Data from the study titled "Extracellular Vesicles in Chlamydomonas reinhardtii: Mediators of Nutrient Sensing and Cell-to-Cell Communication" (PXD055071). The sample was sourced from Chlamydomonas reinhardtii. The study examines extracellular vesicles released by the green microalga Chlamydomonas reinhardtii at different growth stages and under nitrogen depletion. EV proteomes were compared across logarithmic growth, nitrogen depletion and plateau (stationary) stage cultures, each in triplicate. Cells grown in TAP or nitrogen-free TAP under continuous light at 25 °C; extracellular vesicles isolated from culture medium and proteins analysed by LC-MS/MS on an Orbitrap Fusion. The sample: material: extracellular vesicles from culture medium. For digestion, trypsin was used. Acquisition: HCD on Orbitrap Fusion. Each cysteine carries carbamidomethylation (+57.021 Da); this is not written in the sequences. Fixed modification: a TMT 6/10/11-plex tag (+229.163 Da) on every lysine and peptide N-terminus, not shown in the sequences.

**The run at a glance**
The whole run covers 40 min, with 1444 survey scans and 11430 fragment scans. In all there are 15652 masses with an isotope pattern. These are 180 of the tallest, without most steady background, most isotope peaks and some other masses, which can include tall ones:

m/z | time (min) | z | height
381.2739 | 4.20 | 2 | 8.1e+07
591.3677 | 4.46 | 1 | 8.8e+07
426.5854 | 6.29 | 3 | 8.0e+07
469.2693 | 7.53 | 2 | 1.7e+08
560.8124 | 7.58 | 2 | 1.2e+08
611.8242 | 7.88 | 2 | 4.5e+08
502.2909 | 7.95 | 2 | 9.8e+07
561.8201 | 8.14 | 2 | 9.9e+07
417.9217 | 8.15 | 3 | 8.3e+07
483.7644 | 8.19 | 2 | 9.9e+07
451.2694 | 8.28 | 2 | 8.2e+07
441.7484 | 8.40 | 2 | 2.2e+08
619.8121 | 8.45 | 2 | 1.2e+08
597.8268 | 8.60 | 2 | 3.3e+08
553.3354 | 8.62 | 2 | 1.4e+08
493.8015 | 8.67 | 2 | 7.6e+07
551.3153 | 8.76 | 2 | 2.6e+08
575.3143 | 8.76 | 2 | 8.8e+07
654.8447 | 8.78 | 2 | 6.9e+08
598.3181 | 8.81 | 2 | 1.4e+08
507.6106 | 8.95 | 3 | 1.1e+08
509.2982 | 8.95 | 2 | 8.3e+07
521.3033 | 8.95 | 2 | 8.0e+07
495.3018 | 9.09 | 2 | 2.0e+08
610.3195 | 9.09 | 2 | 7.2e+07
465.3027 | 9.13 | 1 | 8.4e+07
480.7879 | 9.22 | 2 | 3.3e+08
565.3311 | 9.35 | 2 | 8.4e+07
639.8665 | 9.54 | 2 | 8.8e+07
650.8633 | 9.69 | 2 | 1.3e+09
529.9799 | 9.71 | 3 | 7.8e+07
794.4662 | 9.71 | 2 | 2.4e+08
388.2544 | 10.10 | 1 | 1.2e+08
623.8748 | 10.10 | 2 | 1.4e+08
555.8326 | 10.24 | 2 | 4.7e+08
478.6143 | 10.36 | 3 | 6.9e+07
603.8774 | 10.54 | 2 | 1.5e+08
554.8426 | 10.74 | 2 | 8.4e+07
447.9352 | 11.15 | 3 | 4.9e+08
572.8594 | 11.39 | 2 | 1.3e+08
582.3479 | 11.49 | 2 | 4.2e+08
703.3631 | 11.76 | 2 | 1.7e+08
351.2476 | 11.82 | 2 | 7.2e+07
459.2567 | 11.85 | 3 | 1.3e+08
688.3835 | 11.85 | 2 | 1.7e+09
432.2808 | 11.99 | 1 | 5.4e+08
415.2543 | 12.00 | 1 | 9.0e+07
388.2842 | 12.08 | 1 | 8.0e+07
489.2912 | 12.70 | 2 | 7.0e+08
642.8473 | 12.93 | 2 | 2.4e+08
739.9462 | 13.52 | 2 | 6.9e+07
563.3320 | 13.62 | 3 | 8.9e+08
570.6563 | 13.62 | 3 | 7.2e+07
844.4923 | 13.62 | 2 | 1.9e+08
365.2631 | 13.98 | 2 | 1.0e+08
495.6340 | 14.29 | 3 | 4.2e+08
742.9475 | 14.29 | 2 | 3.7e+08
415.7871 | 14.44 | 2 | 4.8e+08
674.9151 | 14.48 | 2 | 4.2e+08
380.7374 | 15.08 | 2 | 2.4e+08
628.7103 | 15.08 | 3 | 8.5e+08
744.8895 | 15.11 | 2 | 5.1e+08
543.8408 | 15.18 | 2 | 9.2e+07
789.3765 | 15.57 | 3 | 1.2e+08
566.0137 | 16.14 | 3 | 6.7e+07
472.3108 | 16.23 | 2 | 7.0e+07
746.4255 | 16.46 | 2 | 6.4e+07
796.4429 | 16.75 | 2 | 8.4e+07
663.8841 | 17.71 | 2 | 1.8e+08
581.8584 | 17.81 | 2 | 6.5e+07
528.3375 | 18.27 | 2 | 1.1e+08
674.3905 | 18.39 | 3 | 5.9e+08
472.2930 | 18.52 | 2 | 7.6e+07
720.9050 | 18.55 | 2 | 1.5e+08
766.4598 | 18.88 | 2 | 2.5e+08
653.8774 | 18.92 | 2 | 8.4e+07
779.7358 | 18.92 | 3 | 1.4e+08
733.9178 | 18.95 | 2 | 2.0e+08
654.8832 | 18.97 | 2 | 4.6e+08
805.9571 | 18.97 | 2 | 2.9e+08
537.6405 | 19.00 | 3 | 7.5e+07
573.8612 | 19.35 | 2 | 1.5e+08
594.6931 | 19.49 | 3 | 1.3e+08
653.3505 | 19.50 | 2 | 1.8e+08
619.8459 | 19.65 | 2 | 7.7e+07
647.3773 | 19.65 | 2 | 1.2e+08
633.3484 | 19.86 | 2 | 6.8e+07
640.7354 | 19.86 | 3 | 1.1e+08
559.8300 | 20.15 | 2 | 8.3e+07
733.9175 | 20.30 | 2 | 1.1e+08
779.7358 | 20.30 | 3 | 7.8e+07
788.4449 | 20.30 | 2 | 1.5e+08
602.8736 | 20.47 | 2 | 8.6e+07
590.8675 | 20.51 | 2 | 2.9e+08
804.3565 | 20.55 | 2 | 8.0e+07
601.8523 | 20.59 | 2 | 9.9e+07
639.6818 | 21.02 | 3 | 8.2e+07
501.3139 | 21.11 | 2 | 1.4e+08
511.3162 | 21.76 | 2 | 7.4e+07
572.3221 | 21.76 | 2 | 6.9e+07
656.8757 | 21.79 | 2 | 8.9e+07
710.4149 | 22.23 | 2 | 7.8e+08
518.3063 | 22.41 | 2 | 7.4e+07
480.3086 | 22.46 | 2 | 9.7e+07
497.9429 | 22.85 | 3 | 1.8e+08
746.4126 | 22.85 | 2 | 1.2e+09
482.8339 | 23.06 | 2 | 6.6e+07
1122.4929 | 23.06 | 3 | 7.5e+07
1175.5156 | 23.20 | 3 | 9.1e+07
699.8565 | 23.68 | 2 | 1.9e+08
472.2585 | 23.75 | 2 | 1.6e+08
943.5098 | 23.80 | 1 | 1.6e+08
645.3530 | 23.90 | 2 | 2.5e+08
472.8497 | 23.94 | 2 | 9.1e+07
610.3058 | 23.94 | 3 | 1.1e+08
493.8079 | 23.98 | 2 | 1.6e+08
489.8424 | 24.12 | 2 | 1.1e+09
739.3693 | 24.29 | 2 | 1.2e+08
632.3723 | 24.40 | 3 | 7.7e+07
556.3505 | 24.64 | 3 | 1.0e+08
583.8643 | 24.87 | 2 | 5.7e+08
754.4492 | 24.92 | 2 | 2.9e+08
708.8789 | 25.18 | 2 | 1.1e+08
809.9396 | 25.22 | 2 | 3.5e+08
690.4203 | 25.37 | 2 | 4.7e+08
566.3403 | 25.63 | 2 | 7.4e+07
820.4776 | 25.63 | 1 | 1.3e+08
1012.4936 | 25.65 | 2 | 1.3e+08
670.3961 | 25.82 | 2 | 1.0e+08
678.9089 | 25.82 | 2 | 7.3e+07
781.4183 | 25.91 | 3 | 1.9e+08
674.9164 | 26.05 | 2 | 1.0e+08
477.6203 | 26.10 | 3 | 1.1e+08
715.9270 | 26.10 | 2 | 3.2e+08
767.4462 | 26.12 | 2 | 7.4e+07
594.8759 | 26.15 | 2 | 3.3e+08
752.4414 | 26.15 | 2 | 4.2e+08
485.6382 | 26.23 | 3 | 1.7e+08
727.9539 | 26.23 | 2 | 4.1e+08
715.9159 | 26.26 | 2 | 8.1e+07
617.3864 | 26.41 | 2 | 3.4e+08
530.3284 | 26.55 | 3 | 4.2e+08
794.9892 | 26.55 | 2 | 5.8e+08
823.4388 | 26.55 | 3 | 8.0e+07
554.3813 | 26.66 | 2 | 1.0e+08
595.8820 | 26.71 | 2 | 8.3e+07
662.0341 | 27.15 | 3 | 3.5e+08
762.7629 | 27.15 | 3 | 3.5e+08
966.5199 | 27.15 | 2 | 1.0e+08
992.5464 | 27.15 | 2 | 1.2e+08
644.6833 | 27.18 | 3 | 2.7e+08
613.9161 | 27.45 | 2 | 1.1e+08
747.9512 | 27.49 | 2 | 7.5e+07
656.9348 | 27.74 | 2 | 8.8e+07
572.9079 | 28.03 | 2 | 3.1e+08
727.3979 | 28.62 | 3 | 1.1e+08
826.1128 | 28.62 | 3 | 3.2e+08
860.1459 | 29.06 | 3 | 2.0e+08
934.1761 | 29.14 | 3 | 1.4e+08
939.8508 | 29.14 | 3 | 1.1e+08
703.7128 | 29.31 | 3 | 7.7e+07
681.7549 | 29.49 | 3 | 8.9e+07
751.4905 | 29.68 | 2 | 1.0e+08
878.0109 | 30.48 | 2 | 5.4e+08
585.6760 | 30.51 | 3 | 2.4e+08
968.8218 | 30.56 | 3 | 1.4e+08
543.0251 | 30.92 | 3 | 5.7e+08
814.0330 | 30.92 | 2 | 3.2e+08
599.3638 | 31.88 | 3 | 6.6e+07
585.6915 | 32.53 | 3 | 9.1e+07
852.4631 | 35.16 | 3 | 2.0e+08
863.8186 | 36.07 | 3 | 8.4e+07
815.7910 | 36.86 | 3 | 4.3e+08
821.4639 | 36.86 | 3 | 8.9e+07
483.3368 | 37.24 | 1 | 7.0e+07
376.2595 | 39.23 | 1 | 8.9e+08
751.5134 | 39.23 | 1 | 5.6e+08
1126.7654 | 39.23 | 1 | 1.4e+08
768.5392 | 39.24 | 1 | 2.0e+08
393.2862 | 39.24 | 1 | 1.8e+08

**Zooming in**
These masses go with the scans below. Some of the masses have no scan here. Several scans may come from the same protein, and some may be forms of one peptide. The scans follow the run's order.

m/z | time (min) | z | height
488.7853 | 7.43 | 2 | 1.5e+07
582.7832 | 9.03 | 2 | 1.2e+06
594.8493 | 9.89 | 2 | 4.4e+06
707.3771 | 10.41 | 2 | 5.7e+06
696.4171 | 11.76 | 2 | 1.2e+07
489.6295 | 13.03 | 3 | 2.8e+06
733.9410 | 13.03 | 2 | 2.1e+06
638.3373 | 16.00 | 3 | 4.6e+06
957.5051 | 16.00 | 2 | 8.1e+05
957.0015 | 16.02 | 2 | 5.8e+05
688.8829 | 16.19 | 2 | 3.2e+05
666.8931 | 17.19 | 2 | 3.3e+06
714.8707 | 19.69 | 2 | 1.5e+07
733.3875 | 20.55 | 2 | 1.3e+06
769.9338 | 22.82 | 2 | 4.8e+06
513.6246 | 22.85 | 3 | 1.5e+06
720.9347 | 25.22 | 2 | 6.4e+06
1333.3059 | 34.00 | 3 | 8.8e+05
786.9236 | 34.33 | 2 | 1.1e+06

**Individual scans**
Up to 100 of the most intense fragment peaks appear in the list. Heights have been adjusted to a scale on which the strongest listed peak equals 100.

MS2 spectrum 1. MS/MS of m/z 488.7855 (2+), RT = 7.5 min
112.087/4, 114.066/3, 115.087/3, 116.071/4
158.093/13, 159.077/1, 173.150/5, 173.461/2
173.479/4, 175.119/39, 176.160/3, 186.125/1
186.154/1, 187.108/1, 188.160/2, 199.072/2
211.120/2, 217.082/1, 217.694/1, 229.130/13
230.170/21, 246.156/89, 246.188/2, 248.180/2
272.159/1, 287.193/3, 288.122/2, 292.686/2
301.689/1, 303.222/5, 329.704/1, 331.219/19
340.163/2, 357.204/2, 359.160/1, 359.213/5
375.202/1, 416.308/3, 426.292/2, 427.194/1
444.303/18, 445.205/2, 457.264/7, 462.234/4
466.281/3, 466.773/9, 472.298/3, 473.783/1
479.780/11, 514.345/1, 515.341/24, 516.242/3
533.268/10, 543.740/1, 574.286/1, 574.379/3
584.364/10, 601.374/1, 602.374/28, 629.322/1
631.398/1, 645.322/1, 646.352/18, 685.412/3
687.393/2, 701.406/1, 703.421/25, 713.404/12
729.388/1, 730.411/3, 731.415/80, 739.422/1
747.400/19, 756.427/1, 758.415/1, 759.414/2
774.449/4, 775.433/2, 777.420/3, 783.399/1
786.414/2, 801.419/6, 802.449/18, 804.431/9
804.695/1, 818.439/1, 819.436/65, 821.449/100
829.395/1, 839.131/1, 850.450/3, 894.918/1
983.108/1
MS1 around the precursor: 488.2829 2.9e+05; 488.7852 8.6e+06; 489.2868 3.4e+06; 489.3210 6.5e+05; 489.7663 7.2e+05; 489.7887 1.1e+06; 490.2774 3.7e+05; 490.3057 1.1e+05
Assigned peaks: 175.12 [y(1) +R]; 246.16 [y(2) +A]; 375.20 [y(3) +E]; 462.23 [y(4) +S]; 533.27 [y(5) +A]; 646.35 [y(6) +I]; 331.22 [b(1) +T]; 444.30 [b(2) +I]; 515.34 [b(3) +A]; 602.37 [b(4) +S]; 731.42 [b(5) +E]; 802.45 [b(6) +A]; 158.09 [y(1)-NH3]; 229.13 [y(2)-NH3]; 445.21 [y(4)-NH3]; 516.24 [y(5)-NH3]; 629.32 [y(6)-NH3]; 426.29 [b(2)-H2O]; 584.36 [b(4)-H2O]; 713.40 [b(5)-H2O]; 303.22 [a(1)]; 416.31 [a(2)]; 574.38 [a(4)]; 703.42 [a(5)]; 479.78 [parent-H2O 2+]; 159.08 [int AS]; 199.07 [int SE-H2O]; 217.08 [int SE]; 272.16 [int IAS]; 288.12 [int ASE]; 112.09 [Imm-R-NH3]; 230.17 [tag ion]
Best candidate: TIASEAR, probability 99%
Protein: Uncharacterized protein (CHLRE_07g342200v5, A8ITN7)

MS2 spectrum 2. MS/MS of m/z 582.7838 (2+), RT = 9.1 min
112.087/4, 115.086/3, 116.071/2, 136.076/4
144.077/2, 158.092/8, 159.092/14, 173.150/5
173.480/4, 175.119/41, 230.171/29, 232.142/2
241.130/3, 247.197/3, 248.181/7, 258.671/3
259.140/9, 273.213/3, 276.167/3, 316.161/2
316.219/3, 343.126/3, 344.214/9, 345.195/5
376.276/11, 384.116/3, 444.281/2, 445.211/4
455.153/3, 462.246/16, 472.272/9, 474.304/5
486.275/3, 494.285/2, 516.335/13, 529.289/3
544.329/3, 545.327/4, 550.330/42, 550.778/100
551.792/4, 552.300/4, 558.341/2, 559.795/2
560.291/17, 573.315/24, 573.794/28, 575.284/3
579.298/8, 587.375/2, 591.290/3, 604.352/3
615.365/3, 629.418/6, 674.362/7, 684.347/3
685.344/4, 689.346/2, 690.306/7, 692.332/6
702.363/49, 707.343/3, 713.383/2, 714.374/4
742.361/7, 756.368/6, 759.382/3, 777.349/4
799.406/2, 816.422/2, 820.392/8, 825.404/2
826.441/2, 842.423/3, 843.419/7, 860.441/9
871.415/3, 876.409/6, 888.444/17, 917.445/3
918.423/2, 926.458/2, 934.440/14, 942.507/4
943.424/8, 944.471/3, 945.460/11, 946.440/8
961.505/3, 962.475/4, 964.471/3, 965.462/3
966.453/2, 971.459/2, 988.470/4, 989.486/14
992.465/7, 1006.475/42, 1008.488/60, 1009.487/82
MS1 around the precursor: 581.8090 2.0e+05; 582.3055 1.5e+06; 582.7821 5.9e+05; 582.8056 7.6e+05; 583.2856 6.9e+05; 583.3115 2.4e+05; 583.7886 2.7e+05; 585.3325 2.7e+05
Assigned peaks: 175.12 [y(1) +R]; 345.20 [b(1) +D]; 579.30 [b(3) +AY]; 742.36 [b(4) +Y]; 158.09 [y(1)-NH3]; 756.37 [y(6)-CH4SO]; 825.40 [b(5)-H2O]; 112.09 [Imm-R-NH3]; 136.08 [Imm-Y]; 230.17 [tag ion]
Best candidate: DAYYTM[+15.9949]R, probability 90%
Protein: PAS domain-containing protein (CHLRE_08g362100v5, A0A2K3DGM5)

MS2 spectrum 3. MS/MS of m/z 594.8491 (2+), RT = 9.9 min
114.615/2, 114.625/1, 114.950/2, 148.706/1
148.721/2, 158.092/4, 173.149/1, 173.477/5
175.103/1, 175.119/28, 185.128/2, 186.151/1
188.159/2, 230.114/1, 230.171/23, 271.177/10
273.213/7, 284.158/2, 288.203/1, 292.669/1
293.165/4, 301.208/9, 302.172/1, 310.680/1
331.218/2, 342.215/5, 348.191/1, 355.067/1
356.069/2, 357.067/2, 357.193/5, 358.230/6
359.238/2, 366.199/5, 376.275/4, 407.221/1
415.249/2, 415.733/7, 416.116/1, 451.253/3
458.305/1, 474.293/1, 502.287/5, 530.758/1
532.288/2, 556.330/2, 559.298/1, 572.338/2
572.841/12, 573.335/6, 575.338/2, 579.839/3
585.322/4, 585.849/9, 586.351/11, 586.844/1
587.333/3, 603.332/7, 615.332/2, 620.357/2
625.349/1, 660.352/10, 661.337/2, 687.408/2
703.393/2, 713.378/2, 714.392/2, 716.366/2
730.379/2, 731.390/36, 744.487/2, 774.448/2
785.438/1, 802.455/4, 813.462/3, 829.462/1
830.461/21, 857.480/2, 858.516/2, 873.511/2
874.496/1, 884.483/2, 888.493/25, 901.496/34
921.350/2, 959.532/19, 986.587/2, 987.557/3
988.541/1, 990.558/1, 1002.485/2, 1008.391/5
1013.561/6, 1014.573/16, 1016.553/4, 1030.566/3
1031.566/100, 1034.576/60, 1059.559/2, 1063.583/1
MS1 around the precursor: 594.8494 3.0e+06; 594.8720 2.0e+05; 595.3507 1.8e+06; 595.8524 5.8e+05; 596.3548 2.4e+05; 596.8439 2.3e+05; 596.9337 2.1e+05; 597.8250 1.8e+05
Assigned peaks: 175.12 [y(1) +R]; 288.20 [y(2) +L]; 359.24 [y(3) +A]; 458.31 [y(4) +V]; 687.41 [y(6) +TQ]; 774.45 [y(7) +S]; 888.49 [y(9) +GG]; 301.21 [b(1) +A]; 358.23 [b(2) +G]; 415.25 [b(3) +G]; 502.29 [b(4) +S]; 603.33 [b(5) +T]; 731.39 [b(6) +Q]; 830.46 [b(7) +V]; 901.50 [b(8) +A]; 1014.57 [b(9) +L]; 158.09 [y(1)-NH3]; 271.18 [y(2)-NH3]; 342.22 [y(3)-NH3]; 813.46 [y(8)-H2O]; 585.32 [b(5)-H2O]; 713.38 [b(6)-H2O]; 273.21 [a(1)]; 575.34 [a(5)]; 703.39 [a(6)]; 986.59 [a(9)]; 585.85 [parent-H2O 2+]; 230.17 [tag ion]; 586.35 [parent-H2O 2+ iso1]
Best candidate: AGGSTQVALR, probability 99%
Protein: DOMON domain-containing protein (CHLRE_03g201300v5, A0A2K3DZF2)

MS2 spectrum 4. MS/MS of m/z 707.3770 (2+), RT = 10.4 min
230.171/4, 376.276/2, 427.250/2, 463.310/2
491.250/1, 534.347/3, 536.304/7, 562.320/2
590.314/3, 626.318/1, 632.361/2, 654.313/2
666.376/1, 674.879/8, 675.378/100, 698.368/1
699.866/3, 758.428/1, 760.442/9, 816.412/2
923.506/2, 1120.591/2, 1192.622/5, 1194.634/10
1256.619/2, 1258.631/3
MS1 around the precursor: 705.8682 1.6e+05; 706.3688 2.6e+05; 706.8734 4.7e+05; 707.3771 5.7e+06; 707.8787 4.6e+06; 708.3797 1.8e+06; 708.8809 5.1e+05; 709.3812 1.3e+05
Assigned peaks: 376.28 [y(1) +K]; 463.31 [y(2) +S]; 534.35 [y(3) +A]; 760.44 [y(5) +PE]; 923.51 [y(6) +Y]; 491.25 [b(3) +GGM[+15.9949]]; 654.31 [b(4) +Y]; 427.25 [b(3)-CH4SO]; 590.31 [b(4)-CH4SO]; 816.41 [b(6)-CH4SO]; 626.32 [a(4)]; 675.38 [parent-CH4SO 2+]; 698.37 [parent-H2O 2+]; 230.17 [tag ion]
Best candidate: GGM[+15.9949]YPEASK, probability 90%
Protein: Uncharacterized protein (CHLRE_07g342200v5, A8ITN7)

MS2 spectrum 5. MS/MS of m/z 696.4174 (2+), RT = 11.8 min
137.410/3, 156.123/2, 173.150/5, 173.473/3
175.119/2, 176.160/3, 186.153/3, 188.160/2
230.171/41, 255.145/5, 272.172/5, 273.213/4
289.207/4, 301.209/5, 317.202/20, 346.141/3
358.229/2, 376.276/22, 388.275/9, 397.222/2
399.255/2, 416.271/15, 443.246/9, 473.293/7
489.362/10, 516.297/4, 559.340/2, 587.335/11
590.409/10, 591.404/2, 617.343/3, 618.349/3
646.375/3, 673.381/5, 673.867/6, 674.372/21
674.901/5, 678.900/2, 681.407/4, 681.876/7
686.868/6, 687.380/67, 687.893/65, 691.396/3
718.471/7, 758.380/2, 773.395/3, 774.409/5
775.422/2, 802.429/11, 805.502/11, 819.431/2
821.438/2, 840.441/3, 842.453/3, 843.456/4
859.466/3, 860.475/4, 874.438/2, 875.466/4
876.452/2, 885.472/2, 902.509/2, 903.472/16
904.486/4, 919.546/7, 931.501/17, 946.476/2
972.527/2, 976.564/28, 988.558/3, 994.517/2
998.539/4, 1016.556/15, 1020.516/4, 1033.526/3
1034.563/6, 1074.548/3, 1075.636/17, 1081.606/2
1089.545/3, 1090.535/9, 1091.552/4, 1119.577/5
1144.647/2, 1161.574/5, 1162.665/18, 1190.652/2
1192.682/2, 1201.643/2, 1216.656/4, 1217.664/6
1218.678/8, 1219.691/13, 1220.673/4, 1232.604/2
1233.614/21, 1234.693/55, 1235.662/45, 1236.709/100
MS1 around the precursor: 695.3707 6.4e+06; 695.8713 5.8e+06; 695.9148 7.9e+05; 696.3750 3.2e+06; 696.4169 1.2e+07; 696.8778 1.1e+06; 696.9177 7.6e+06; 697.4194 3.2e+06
Assigned peaks: 376.28 [y(1) +K]; 489.36 [y(2) +L]; 590.41 [y(3) +T]; 718.47 [y(4) +Q]; 805.50 [y(5) +S]; 919.55 [y(6) +N]; 976.56 [y(7) +G]; 1075.64 [y(8) +V]; 317.20 [b(1) +S]; 416.27 [b(2) +V]; 473.29 [b(3) +G]; 587.34 [b(4) +N]; 674.37 [b(5) +S]; 802.43 [b(6) +Q]; 903.47 [b(7) +T]; 1016.56 [b(8) +L]; 902.51 [y(6)-NH3]; 885.47 [b(7)-H2O]; 998.54 [b(8)-H2O]; 289.21 [a(1)]; 388.28 [a(2)]; 559.34 [a(4)]; 646.38 [a(5)]; 230.17 [tag ion]
Best candidate: SVGNSQTLK, probability 99%
Protein: Uncharacterized protein (CHLRE_07g342200v5, A8ITN7)

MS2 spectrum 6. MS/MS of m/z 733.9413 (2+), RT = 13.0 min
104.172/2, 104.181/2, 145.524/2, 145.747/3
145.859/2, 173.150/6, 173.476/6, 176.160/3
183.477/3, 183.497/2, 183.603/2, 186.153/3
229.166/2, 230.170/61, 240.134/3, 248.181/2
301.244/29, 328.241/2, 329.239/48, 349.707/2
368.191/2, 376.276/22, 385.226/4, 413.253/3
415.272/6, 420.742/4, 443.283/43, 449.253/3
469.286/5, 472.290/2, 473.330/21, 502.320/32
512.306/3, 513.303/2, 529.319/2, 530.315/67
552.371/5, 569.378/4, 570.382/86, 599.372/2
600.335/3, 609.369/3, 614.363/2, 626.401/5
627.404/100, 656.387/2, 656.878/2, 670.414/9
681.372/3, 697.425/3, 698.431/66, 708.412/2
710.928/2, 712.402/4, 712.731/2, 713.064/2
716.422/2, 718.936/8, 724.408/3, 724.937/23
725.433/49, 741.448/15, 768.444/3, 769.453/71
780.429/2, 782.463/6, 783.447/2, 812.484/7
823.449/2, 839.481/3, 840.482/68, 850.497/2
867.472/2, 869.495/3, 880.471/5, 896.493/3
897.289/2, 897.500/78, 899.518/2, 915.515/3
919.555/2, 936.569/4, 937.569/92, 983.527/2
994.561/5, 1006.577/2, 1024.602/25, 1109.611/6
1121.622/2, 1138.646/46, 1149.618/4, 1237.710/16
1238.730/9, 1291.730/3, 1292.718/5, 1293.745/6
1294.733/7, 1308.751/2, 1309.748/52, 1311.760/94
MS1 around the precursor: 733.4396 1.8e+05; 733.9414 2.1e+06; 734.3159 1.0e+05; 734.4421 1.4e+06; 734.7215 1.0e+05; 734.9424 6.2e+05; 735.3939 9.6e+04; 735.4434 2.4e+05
Assigned peaks: 376.28 [y(1) +K]; 473.33 [y(2) +P]; 570.38 [y(3) +P]; 627.40 [y(4) +G]; 937.57 [y(8)]; 469.29 [y(8) 2+]; 1024.60 [y(9) +S]; 1138.65 [y(10) +N]; 329.24 [b(1) +V]; 443.28 [b(2) +N]; 530.32 [b(3) +S]; 840.48 [b(7)]; 897.50 [b(8) +G]; 994.56 [b(9) +P]; 552.37 [y(3)-H2O]; 1121.62 [y(10)-NH3]; 512.31 [b(3)-H2O]; 681.37 [b(5)-NH3]; 823.45 [b(7)-NH3]; 880.47 [b(8)-NH3]; 301.24 [a(1)]; 502.32 [a(3)]; 812.48 [a(7)]; 724.94 [parent-H2O 2+]; 725.43 [parent-NH3 2+]; 240.13 [int PAA]; 368.19 [int PAAAG]; 230.17 [tag ion]
Best candidate: VNSPAAAGPPK, probability 99%
Protein: Polycystin cation channel PKD1/PKD2 domain-containing protein (CHLRE_13g569550v5, A0A2K3CZJ6)

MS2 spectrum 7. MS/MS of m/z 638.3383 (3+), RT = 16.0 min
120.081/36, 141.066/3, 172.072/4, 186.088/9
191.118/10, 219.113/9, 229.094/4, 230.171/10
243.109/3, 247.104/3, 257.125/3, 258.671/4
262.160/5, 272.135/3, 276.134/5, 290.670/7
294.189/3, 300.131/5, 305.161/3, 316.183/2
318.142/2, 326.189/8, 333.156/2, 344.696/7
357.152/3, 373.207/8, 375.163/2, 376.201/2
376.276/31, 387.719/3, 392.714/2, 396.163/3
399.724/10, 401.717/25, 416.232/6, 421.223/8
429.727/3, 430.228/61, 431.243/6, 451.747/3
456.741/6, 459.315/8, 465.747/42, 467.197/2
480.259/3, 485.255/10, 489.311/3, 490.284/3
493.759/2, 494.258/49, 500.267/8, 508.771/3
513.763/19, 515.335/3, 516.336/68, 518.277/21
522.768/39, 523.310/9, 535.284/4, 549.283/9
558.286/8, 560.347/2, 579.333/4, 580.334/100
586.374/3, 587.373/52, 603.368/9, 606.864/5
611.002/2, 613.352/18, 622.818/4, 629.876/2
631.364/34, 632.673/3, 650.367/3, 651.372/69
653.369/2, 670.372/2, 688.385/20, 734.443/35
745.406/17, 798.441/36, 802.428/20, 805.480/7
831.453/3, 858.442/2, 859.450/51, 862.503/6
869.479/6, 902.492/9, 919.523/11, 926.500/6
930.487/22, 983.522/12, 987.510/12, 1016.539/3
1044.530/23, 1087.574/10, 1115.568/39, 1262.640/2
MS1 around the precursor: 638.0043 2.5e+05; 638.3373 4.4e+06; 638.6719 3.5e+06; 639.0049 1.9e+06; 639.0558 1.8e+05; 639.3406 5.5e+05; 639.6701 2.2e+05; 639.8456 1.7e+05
Assigned peaks: 376.28 [y(1) +K]; 523.31 [y(2) +M[+15.9949]]; 262.16 [y(2) 2+]; 580.33 [y(3) +G]; 290.67 [y(3) 2+]; 651.37 [y(4) +A]; 326.19 [y(4) 2+]; 798.44 [y(5) +F]; 399.72 [y(5) 2+]; 869.48 [y(6) +A]; 926.50 [y(7) +G]; 983.52 [y(8) +G]; 431.24 [b(3) +SGG]; 518.28 [b(4) +S]; 631.36 [b(5) +I]; 688.39 [b(6) +G]; 745.41 [b(7) +G]; 802.43 [b(8) +G]; 859.45 [b(9) +G]; 930.49 [b(10) +A]; 987.51 [b(11) +G]; 1044.53 [b(12) +G]; 1115.57 [b(13) +A]; 1262.64 [b(14) +F]; 459.32 [y(2)-CH4SO]; 516.34 [y(3)-CH4SO]; 258.67 [y(3)-CH4SO 2+]; 587.37 [y(4)-CH4SO]; 294.19 [y(4)-CH4SO 2+]; 734.44 [y(5)-CH4SO]; 805.48 [y(6)-CH4SO]; 862.50 [y(7)-CH4SO]; 919.52 [y(8)-CH4SO]; 500.27 [b(4)-H2O]; 613.35 [b(5)-H2O]; 670.37 [b(6)-H2O]; 490.28 [a(4)]; 603.37 [a(5)]; 831.45 [a(9)]; 902.49 [a(10)]; 1016.54 [a(12)]; 1087.57 [a(13)]; 172.07 [int GGG]; 186.09 [int GGA]; 191.12 [int AF-CO]; 219.11 [int AF]; 229.09 [int GGGG]; 243.11 [int GGGA]; 257.13 [int AGGA]; 276.13 [int GAF]; 333.16 [int GGAF]; 120.08 [Imm-F]; 230.17 [tag ion]
Best candidate: SGGSIGGGGAGGAFAGM[+15.9949]K, probability 99%
Protein: Polycystin cation channel PKD1/PKD2 domain-containing protein (CHLRE_13g569550v5, A0A2K3CZJ6)

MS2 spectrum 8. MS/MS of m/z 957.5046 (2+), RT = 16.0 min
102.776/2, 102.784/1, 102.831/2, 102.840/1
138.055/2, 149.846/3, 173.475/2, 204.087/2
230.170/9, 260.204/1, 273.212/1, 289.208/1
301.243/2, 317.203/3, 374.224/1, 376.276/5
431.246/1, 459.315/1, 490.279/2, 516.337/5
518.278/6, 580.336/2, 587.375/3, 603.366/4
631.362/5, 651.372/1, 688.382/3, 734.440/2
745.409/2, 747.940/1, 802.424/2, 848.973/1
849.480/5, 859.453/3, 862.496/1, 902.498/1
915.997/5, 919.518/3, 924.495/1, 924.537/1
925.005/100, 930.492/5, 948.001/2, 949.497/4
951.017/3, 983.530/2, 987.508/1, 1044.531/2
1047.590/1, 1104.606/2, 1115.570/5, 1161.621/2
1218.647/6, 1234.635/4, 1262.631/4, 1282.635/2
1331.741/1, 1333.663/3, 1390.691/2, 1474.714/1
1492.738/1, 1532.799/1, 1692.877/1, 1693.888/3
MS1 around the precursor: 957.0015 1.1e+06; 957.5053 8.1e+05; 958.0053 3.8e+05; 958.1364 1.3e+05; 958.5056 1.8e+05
Assigned peaks: 376.28 [y(1) +K]; 580.34 [y(3) +GM[+15.9949]]; 651.37 [y(4) +A]; 983.53 [y(8)]; 1282.64 [y(13)]; 317.20 [b(1) +S]; 374.22 [b(2) +G]; 431.25 [b(3) +G]; 518.28 [b(4) +S]; 631.36 [b(5) +I]; 688.38 [b(6) +G]; 745.41 [b(7) +G]; 802.42 [b(8) +G]; 859.45 [b(9) +G]; 930.49 [b(10) +A]; 987.51 [b(11) +G]; 1044.53 [b(12) +G]; 1115.57 [b(13) +A]; 1262.63 [b(14) +F]; 1333.66 [b(15) +A]; 1390.69 [b(16) +G]; 459.32 [y(2)-CH4SO]; 516.34 [y(3)-CH4SO]; 587.38 [y(4)-CH4SO]; 734.44 [y(5)-CH4SO]; 862.50 [y(7)-CH4SO]; 919.52 [y(8)-CH4SO]; 1104.61 [y(11)-CH4SO]; 1161.62 [y(12)-CH4SO]; 1218.65 [y(13)-CH4SO]; 1532.80 [y(17)-CH4SO]; 289.21 [a(1)]; 603.37 [a(5)]; 1234.64 [a(14)]; 925.01 [parent-CH4SO 2+]; 948.00 [parent-H2O 2+]; 230.17 [tag ion]
Best candidate: SGGSIGGGGAGGAFAGM[+15.9949]K picked at isotope +1, probability 99%
Protein: Polycystin cation channel PKD1/PKD2 domain-containing protein (CHLRE_13g569550v5, A0A2K3CZJ6)

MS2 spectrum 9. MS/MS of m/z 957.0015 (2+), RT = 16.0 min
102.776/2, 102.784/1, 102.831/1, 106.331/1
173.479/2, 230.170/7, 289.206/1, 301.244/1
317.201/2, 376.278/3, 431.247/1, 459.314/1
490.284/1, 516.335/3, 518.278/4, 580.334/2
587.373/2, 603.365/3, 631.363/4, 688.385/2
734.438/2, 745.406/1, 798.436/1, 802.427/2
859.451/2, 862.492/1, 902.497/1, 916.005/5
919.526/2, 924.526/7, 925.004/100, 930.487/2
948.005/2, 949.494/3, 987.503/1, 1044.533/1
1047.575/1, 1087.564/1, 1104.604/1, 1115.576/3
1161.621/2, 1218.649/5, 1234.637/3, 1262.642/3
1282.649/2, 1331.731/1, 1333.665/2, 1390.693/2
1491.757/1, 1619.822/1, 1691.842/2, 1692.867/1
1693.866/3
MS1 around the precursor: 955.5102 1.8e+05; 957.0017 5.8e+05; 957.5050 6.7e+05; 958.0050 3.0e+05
The same neutral mass as scan 7, in a different charge state and at about the same time. Recurring here: that scan's b(10), b(11), b(12), b(13), b(14), y(1), y(3) and y(5).
Assigned peaks: 376.28 [y(1) +K]; 580.33 [y(3) +GM[+15.9949]]; 798.44 [y(5) +FA]; 1282.65 [y(13)]; 317.20 [b(1) +S]; 431.25 [b(3) +GG]; 518.28 [b(4) +S]; 631.36 [b(5) +I]; 688.39 [b(6) +G]; 745.41 [b(7) +G]; 802.43 [b(8) +G]; 859.45 [b(9) +G]; 930.49 [b(10) +A]; 987.50 [b(11) +G]; 1044.53 [b(12) +G]; 1115.58 [b(13) +A]; 1262.64 [b(14) +F]; 1333.67 [b(15) +A]; 1390.69 [b(16) +G]; 459.31 [y(2)-CH4SO]; 516.34 [y(3)-CH4SO]; 587.37 [y(4)-CH4SO]; 734.44 [y(5)-CH4SO]; 919.53 [y(8)-CH4SO]; 1047.58 [y(10)-CH4SO]; 1104.60 [y(11)-CH4SO]; 1161.62 [y(12)-CH4SO]; 1218.65 [y(13)-CH4SO]; 1331.73 [y(14)-CH4SO]; 289.21 [a(1)]; 490.28 [a(4)]; 603.37 [a(5)]; 902.50 [a(10)]; 1234.64 [a(14)]; 925.00 [parent-CH4SO 2+]; 948.01 [parent-H2O 2+]; 230.17 [tag ion]
Best candidate: SGGSIGGGGAGGAFAGM[+15.9949]K, probability 99%
Protein: Polycystin cation channel PKD1/PKD2 domain-containing protein (CHLRE_13g569550v5, A0A2K3CZJ6)

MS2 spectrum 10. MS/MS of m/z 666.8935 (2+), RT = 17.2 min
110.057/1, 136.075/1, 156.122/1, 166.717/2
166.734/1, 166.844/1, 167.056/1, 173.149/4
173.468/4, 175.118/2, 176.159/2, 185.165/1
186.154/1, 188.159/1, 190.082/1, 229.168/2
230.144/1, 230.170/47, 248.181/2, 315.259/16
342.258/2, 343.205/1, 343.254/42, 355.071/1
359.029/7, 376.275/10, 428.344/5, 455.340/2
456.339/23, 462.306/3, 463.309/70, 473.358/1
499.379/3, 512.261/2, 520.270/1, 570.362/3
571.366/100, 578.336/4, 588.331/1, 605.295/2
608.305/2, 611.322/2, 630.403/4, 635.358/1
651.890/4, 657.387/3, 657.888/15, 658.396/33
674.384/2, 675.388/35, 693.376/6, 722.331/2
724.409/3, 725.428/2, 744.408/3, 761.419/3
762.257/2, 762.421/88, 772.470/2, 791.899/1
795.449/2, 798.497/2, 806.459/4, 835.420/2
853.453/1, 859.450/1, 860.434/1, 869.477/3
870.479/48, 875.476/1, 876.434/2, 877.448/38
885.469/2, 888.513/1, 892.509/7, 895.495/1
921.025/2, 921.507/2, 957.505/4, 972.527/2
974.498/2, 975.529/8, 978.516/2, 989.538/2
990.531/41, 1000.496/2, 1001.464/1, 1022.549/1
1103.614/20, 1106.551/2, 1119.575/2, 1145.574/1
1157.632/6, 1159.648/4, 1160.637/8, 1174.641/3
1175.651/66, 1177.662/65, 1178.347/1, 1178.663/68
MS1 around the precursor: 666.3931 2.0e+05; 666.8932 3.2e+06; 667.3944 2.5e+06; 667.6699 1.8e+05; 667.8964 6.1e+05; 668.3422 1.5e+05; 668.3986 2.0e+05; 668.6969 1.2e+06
Assigned peaks: 376.28 [y(1) +K]; 463.31 [y(2) +S]; 578.34 [y(3) +D]; 675.39 [y(4) +P]; 762.42 [y(5) +S]; 877.45 [y(6) +D]; 990.53 [y(7) +I]; 343.25 [b(1) +L]; 456.34 [b(2) +I]; 571.37 [b(3) +D]; 658.40 [b(4) +S]; 870.48 [b(6) +PD]; 957.51 [b(7) +S]; 744.41 [y(5)-H2O]; 972.53 [y(7)-H2O]; 315.26 [a(1)]; 428.34 [a(2)]; 630.40 [a(4)]; 657.89 [parent-H2O 2+]; 230.17 [tag ion]
Best candidate: LIDSPDSK, probability 99%
Protein: PAS domain-containing protein (CHLRE_08g362100v5, A0A2K3DGM5)

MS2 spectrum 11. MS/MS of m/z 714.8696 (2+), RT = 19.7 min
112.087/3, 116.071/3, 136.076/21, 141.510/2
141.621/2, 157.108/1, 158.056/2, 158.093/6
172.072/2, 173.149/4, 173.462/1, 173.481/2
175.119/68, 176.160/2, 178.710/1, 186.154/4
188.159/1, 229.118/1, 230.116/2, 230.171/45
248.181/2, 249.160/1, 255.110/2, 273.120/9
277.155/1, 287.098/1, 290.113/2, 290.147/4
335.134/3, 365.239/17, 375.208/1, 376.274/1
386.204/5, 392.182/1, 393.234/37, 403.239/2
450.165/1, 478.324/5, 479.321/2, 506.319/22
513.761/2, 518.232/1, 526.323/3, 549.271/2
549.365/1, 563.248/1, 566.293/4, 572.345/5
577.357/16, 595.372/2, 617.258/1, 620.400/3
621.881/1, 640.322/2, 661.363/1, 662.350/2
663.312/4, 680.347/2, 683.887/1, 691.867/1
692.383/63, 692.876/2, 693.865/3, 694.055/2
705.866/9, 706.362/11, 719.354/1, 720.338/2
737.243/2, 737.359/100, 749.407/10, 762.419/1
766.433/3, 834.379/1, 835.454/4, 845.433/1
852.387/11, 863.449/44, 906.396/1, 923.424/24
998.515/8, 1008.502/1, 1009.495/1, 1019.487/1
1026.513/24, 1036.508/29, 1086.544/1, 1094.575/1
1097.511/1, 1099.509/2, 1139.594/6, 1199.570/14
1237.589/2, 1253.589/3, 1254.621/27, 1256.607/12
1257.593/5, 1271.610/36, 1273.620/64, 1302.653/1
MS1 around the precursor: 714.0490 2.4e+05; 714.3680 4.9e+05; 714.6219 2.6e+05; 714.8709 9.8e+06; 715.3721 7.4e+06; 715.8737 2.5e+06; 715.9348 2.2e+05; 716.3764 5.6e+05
Assigned peaks: 175.12 [y(1) +R]; 290.15 [y(2) +D]; 566.29 [y(4) +YL]; 737.36 [y(6) +GN]; 852.39 [y(7) +D]; 923.42 [y(8) +A]; 1036.51 [y(9) +L]; 393.23 [b(1) +Y]; 506.32 [b(2) +L]; 577.36 [b(3) +A]; 692.38 [b(4) +D]; 749.41 [b(5) +G]; 863.45 [b(6) +N]; 1026.51 [b(7) +Y]; 1139.59 [b(8) +L]; 1254.62 [b(9) +D]; 157.11 [y(1)-H2O]; 158.09 [y(1)-NH3]; 273.12 [y(2)-NH3]; 386.20 [y(3)-NH3]; 549.27 [y(4)-NH3]; 663.31 [y(5)-NH3]; 719.35 [y(6)-H2O]; 720.34 [y(6)-NH3]; 834.38 [y(7)-H2O]; 906.40 [y(8)-NH3]; 1019.49 [y(9)-NH3]; 845.43 [b(6)-H2O]; 1008.50 [b(7)-H2O]; 1009.50 [b(7)-NH3]; 1237.59 [b(9)-NH3]; 365.24 [a(1)]; 478.32 [a(2)]; 549.37 [a(3)]; 835.45 [a(6)]; 998.52 [a(7)]; 705.87 [parent-H2O 2+]; 706.36 [parent-NH3 2+]; 172.07 [int GN]; 229.12 [int LD]; 249.16 [int YL-CO]; 277.16 [int YL]; 287.10 [int DGN]; 335.13 [int GNY]; 392.18 [int YLD]; 450.17 [int DGNY]; 112.09 [Imm-R-NH3]; 136.08 [Imm-Y]; 230.17 [tag ion]
Best candidate: YLADGNYLDR, probability 99%
Protein: Polycystin cation channel PKD1/PKD2 domain-containing protein (CHLRE_13g569550v5, A0A2K3CZJ6)

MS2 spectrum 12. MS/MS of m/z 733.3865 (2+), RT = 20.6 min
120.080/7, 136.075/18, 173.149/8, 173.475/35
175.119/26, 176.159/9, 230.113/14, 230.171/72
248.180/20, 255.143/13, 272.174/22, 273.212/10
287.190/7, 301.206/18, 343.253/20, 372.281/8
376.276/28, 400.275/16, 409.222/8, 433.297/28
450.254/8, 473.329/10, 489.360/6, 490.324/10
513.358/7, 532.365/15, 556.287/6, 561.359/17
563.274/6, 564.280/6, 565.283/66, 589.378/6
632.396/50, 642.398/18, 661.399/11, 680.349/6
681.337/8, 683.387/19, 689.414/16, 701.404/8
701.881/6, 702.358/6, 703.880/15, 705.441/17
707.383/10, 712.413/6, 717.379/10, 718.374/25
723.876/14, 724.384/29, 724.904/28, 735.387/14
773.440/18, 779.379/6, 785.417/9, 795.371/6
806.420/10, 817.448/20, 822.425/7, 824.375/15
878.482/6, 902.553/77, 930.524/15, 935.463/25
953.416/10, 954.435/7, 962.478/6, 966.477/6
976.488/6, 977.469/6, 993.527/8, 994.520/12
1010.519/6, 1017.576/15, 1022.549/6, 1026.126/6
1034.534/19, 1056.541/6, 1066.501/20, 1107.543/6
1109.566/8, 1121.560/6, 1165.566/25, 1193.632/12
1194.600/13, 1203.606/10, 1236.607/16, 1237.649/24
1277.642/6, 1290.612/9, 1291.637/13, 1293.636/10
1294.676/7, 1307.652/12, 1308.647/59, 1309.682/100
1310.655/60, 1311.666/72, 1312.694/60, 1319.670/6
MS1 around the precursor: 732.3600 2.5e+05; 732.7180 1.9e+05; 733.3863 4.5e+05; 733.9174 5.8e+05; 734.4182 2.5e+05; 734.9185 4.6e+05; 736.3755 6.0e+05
Assigned peaks: 175.12 [y(1) +R]; 272.17 [y(2) +P]; 824.38 [y(7)]; 953.42 [y(8) +E]; 1066.50 [y(9) +L]; 1165.57 [y(10) +V]; 301.21 [b(1) +A]; 400.28 [b(2) +V]; 513.36 [b(3) +L]; 642.40 [b(4) +E]; 773.44 [b(5) +M]; 993.53 [b(7) +YG]; 1194.60 [b(9) +NS]; 1291.64 [b(10) +P]; 255.14 [y(2)-NH3]; 273.21 [a(1)]; 372.28 [a(2)]; 724.38 [parent-H2O 2+]; 136.08 [Imm-Y]; 230.17 [tag ion]
Best candidate: AVLEMYGNSPR, probability 99%
Protein: PAS domain-containing protein (CHLRE_08g362100v5, A0A2K3DGM5)

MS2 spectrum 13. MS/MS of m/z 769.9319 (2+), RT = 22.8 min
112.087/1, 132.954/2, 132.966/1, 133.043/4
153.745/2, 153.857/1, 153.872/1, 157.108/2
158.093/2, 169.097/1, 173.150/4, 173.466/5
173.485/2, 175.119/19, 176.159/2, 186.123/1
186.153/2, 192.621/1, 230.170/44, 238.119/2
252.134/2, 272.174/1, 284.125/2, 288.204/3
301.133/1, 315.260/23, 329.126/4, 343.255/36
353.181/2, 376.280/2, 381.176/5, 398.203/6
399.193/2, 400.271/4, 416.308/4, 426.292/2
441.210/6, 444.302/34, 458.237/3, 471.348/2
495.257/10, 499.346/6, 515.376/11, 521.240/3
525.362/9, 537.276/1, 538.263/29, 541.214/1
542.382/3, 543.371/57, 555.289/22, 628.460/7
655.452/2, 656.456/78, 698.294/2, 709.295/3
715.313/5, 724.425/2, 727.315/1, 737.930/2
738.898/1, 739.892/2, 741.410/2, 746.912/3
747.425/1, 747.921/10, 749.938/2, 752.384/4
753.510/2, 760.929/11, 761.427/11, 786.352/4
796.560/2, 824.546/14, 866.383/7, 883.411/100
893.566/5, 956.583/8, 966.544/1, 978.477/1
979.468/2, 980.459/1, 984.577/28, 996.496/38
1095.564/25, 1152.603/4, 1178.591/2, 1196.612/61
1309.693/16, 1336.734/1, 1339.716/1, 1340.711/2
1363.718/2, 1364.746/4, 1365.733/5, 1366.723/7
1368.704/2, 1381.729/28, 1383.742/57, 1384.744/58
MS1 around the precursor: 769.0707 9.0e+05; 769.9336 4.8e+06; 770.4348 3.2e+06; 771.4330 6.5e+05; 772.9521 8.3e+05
Assigned peaks: 175.12 [y(1) +R]; 458.24 [y(4) +PGE]; 555.29 [y(5) +P]; 786.35 [y(7) +AC]; 883.41 [y(8) +P]; 996.50 [y(9) +L]; 1095.56 [y(10) +V]; 1196.61 [y(11) +T]; 343.26 [b(1) +L]; 444.30 [b(2) +T]; 543.37 [b(3) +V]; 656.46 [b(4) +L]; 753.51 [b(5) +P]; 824.55 [b(6) +A]; 984.58 [b(7) +C]; 1364.75 [b(11)]; 157.11 [y(1)-H2O]; 158.09 [y(1)-NH3]; 441.21 [y(4)-NH3]; 537.28 [y(5)-H2O]; 538.26 [y(5)-NH3]; 698.29 [y(6)-NH3]; 866.38 [y(8)-NH3]; 978.48 [y(9)-H2O]; 979.47 [y(9)-NH3]; 1178.59 [y(11)-H2O]; 426.29 [b(2)-H2O]; 525.36 [b(3)-H2O]; 315.26 [a(1)]; 416.31 [a(2)]; 515.38 [a(3)]; 628.46 [a(4)]; 956.58 [a(7)]; 760.93 [parent-H2O 2+]; 761.43 [parent-NH3 2+]; 169.10 [int PA]; 252.13 [int PPG]; 284.13 [int PGE]; 329.13 [int PAC]; 381.18 [int PPGE]; 112.09 [Imm-R-NH3]; 133.04 [Imm-C(cam)]; 230.17 [tag ion]
Best candidate: LTVLPACPPGER, probability 99%
Protein: Polycystin cation channel PKD1/PKD2 domain-containing protein (CHLRE_13g569550v5, A0A2K3CZJ6)

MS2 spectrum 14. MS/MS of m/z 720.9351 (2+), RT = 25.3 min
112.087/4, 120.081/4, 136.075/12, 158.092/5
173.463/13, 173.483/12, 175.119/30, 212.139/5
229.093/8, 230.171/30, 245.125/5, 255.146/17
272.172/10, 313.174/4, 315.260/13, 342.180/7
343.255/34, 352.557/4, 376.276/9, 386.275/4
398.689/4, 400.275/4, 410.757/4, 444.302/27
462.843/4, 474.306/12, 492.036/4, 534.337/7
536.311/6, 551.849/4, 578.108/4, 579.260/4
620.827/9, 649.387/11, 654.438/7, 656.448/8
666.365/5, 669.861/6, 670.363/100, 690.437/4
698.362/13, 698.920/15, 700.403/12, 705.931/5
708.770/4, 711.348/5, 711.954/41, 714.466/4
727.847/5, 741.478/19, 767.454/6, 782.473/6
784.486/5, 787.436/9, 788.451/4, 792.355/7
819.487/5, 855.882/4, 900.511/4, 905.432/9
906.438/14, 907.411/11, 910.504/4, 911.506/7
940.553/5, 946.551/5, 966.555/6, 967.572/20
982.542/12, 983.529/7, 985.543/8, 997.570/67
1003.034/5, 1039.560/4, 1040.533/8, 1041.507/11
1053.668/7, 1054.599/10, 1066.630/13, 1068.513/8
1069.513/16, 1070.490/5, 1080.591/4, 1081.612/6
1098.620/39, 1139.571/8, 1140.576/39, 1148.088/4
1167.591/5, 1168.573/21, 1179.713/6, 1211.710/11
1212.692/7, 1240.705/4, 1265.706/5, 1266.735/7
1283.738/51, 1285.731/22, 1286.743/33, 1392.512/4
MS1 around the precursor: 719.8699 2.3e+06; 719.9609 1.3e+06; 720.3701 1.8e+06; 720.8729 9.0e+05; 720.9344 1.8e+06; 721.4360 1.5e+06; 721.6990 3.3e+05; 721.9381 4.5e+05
Assigned peaks: 175.12 [y(1) +R]; 474.31 [y(4) +VIS]; 700.40 [y(6) +PE]; 787.44 [y(7) +S]; 900.51 [y(8) +L]; 997.57 [y(9) +P]; 1098.62 [y(10) +T]; 343.26 [b(1) +L]; 444.30 [b(2) +T]; 654.44 [b(4) +PL]; 741.48 [b(5) +S]; 967.57 [b(7) +PE]; 1066.63 [b(8) +V]; 1179.71 [b(9) +I]; 1266.74 [b(10) +S]; 158.09 [y(1)-NH3]; 245.13 [y(2)-NH3]; 1080.59 [y(10)-H2O]; 315.26 [a(1)]; 112.09 [Imm-R-NH3]; 230.17 [tag ion]
Best candidate: LTPLSPEVISR, probability 99%
Protein: Elongation factor Tu, chloroplastic (CHLRE_02g098450v5, A8I232)

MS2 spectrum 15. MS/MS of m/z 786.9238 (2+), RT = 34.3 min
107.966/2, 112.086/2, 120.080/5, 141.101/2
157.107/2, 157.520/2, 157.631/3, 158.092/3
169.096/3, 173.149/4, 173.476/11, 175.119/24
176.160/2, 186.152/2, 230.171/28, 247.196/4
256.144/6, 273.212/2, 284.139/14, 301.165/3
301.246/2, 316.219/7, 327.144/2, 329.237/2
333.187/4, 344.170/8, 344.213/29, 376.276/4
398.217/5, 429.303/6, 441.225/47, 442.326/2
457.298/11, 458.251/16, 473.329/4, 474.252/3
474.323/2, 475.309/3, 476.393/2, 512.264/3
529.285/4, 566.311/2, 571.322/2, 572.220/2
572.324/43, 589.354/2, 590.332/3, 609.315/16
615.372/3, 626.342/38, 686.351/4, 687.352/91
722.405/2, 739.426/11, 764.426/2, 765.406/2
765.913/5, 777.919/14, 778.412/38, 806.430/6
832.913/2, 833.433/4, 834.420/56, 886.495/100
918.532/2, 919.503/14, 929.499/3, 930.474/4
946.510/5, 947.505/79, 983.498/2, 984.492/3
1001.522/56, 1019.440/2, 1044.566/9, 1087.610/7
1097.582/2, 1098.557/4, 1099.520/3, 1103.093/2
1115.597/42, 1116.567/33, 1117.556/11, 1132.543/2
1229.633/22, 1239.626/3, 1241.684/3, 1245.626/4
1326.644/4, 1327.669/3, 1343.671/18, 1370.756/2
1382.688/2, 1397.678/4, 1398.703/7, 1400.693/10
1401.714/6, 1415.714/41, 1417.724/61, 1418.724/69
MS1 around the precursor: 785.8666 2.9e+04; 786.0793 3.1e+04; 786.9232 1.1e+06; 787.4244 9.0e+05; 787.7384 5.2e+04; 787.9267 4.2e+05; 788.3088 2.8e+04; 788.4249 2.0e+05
Assigned peaks: 175.12 [y(1) +R]; 458.25 [y(3) +PW]; 529.29 [y(4) +A]; 626.34 [y(5) +P]; 739.43 [y(6) +L]; 886.50 [y(7) +F]; 1001.52 [y(8) +D]; 1229.63 [y(10) +LD]; 344.21 [b(1) +N]; 457.30 [b(2) +L]; 572.32 [b(3) +D]; 687.35 [b(4) +D]; 834.42 [b(5) +F]; 947.51 [b(6) +L]; 1044.57 [b(7) +P]; 1115.60 [b(8) +A]; 157.11 [y(1)-H2O]; 158.09 [y(1)-NH3]; 344.17 [y(2)-NH3]; 441.23 [y(3)-NH3]; 512.26 [y(4)-NH3]; 609.32 [y(5)-NH3]; 722.41 [y(6)-NH3]; 984.49 [y(8)-NH3]; 1099.52 [y(9)-NH3]; 929.50 [b(6)-H2O]; 930.47 [b(6)-NH3]; 1097.58 [b(8)-H2O]; 316.22 [a(1)]; 429.30 [a(2)]; 806.43 [a(5)]; 777.92 [parent-H2O 2+]; 778.41 [parent-NH3 2+]; 141.10 [int PA-CO]; 169.10 [int PA]; 256.14 [int PW-CO]; 284.14 [int PW]; 112.09 [Imm-R-NH3]; 120.08 [Imm-F]; 230.17 [tag ion]
Best candidate: NLDDFLPAPWR, probability 99%
Protein: PAS domain-containing protein (CHLRE_08g362100v5, A0A2K3DGM5)

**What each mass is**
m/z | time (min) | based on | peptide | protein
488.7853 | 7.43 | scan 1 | TIASEAR | Uncharacterized protein (A8ITN7)
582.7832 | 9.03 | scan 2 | DAYYTM[+15.9949]R | PAS domain-containing protein (A0A2K3DGM5)
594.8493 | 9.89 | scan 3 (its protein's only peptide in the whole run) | AGGSTQVALR | DOMON domain-containing protein (A0A2K3DZF2) (rests on one peptide)
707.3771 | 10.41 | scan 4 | GGM[+15.9949]YPEASK | Uncharacterized protein (A8ITN7)
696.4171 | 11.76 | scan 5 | SVGNSQTLK | Uncharacterized protein (A8ITN7)
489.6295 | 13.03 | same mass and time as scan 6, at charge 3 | VNSPAAAGPPK | Polycystin cation channel PKD1/PKD2 domain-containing protein (A0A2K3CZJ6)
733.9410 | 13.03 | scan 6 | VNSPAAAGPPK | Polycystin cation channel PKD1/PKD2 domain-containing protein (A0A2K3CZJ6)
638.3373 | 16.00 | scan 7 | SGGSIGGGGAGGAFAGM[+15.9949]K | Polycystin cation channel PKD1/PKD2 domain-containing protein (A0A2K3CZJ6)
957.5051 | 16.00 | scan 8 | SGGSIGGGGAGGAFAGM[+15.9949]K picked at isotope +1 | Polycystin cation channel PKD1/PKD2 domain-containing protein (A0A2K3CZJ6)
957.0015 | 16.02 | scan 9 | SGGSIGGGGAGGAFAGM[+15.9949]K | Polycystin cation channel PKD1/PKD2 domain-containing protein (A0A2K3CZJ6)
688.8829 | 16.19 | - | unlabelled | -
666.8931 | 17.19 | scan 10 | LIDSPDSK | PAS domain-containing protein (A0A2K3DGM5)
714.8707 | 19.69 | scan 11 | YLADGNYLDR | Polycystin cation channel PKD1/PKD2 domain-containing protein (A0A2K3CZJ6)
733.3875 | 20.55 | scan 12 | AVLEMYGNSPR | PAS domain-containing protein (A0A2K3DGM5)
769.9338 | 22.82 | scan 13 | LTVLPACPPGER | Polycystin cation channel PKD1/PKD2 domain-containing protein (A0A2K3CZJ6)
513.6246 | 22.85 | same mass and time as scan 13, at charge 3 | LTVLPACPPGER | Polycystin cation channel PKD1/PKD2 domain-containing protein (A0A2K3CZJ6)
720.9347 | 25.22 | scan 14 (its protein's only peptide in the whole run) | LTPLSPEVISR | Elongation factor Tu, chloroplastic (A8I232) (rests on one peptide)
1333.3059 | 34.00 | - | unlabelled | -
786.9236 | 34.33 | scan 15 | NLDDFLPAPWR | PAS domain-containing protein (A0A2K3DGM5)

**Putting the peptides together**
- Scans 1, 4 and 5: 3 peptides of Uncharacterized protein (CHLRE_07g342200v5, A8ITN7). These scans cover residues 94-102, 227-235 and 630-636 of its 647 residues.
- Scans 2, 10, 12 and 15: 4 peptides of PAS domain-containing protein (CHLRE_08g362100v5, A0A2K3DGM5). These scans cover residues 544-554, 931-941, 1977-1984 and 2496-2502 of its 2848 residues.
- Scans 6, 7, 8, 9, 11 and 13: 4 peptides of Polycystin cation channel PKD1/PKD2 domain-containing protein (CHLRE_13g569550v5, A0A2K3CZJ6). These scans cover residues 1807-1818, 2974-2983, 3875-3885 and 4299-4316 of its 4408 residues.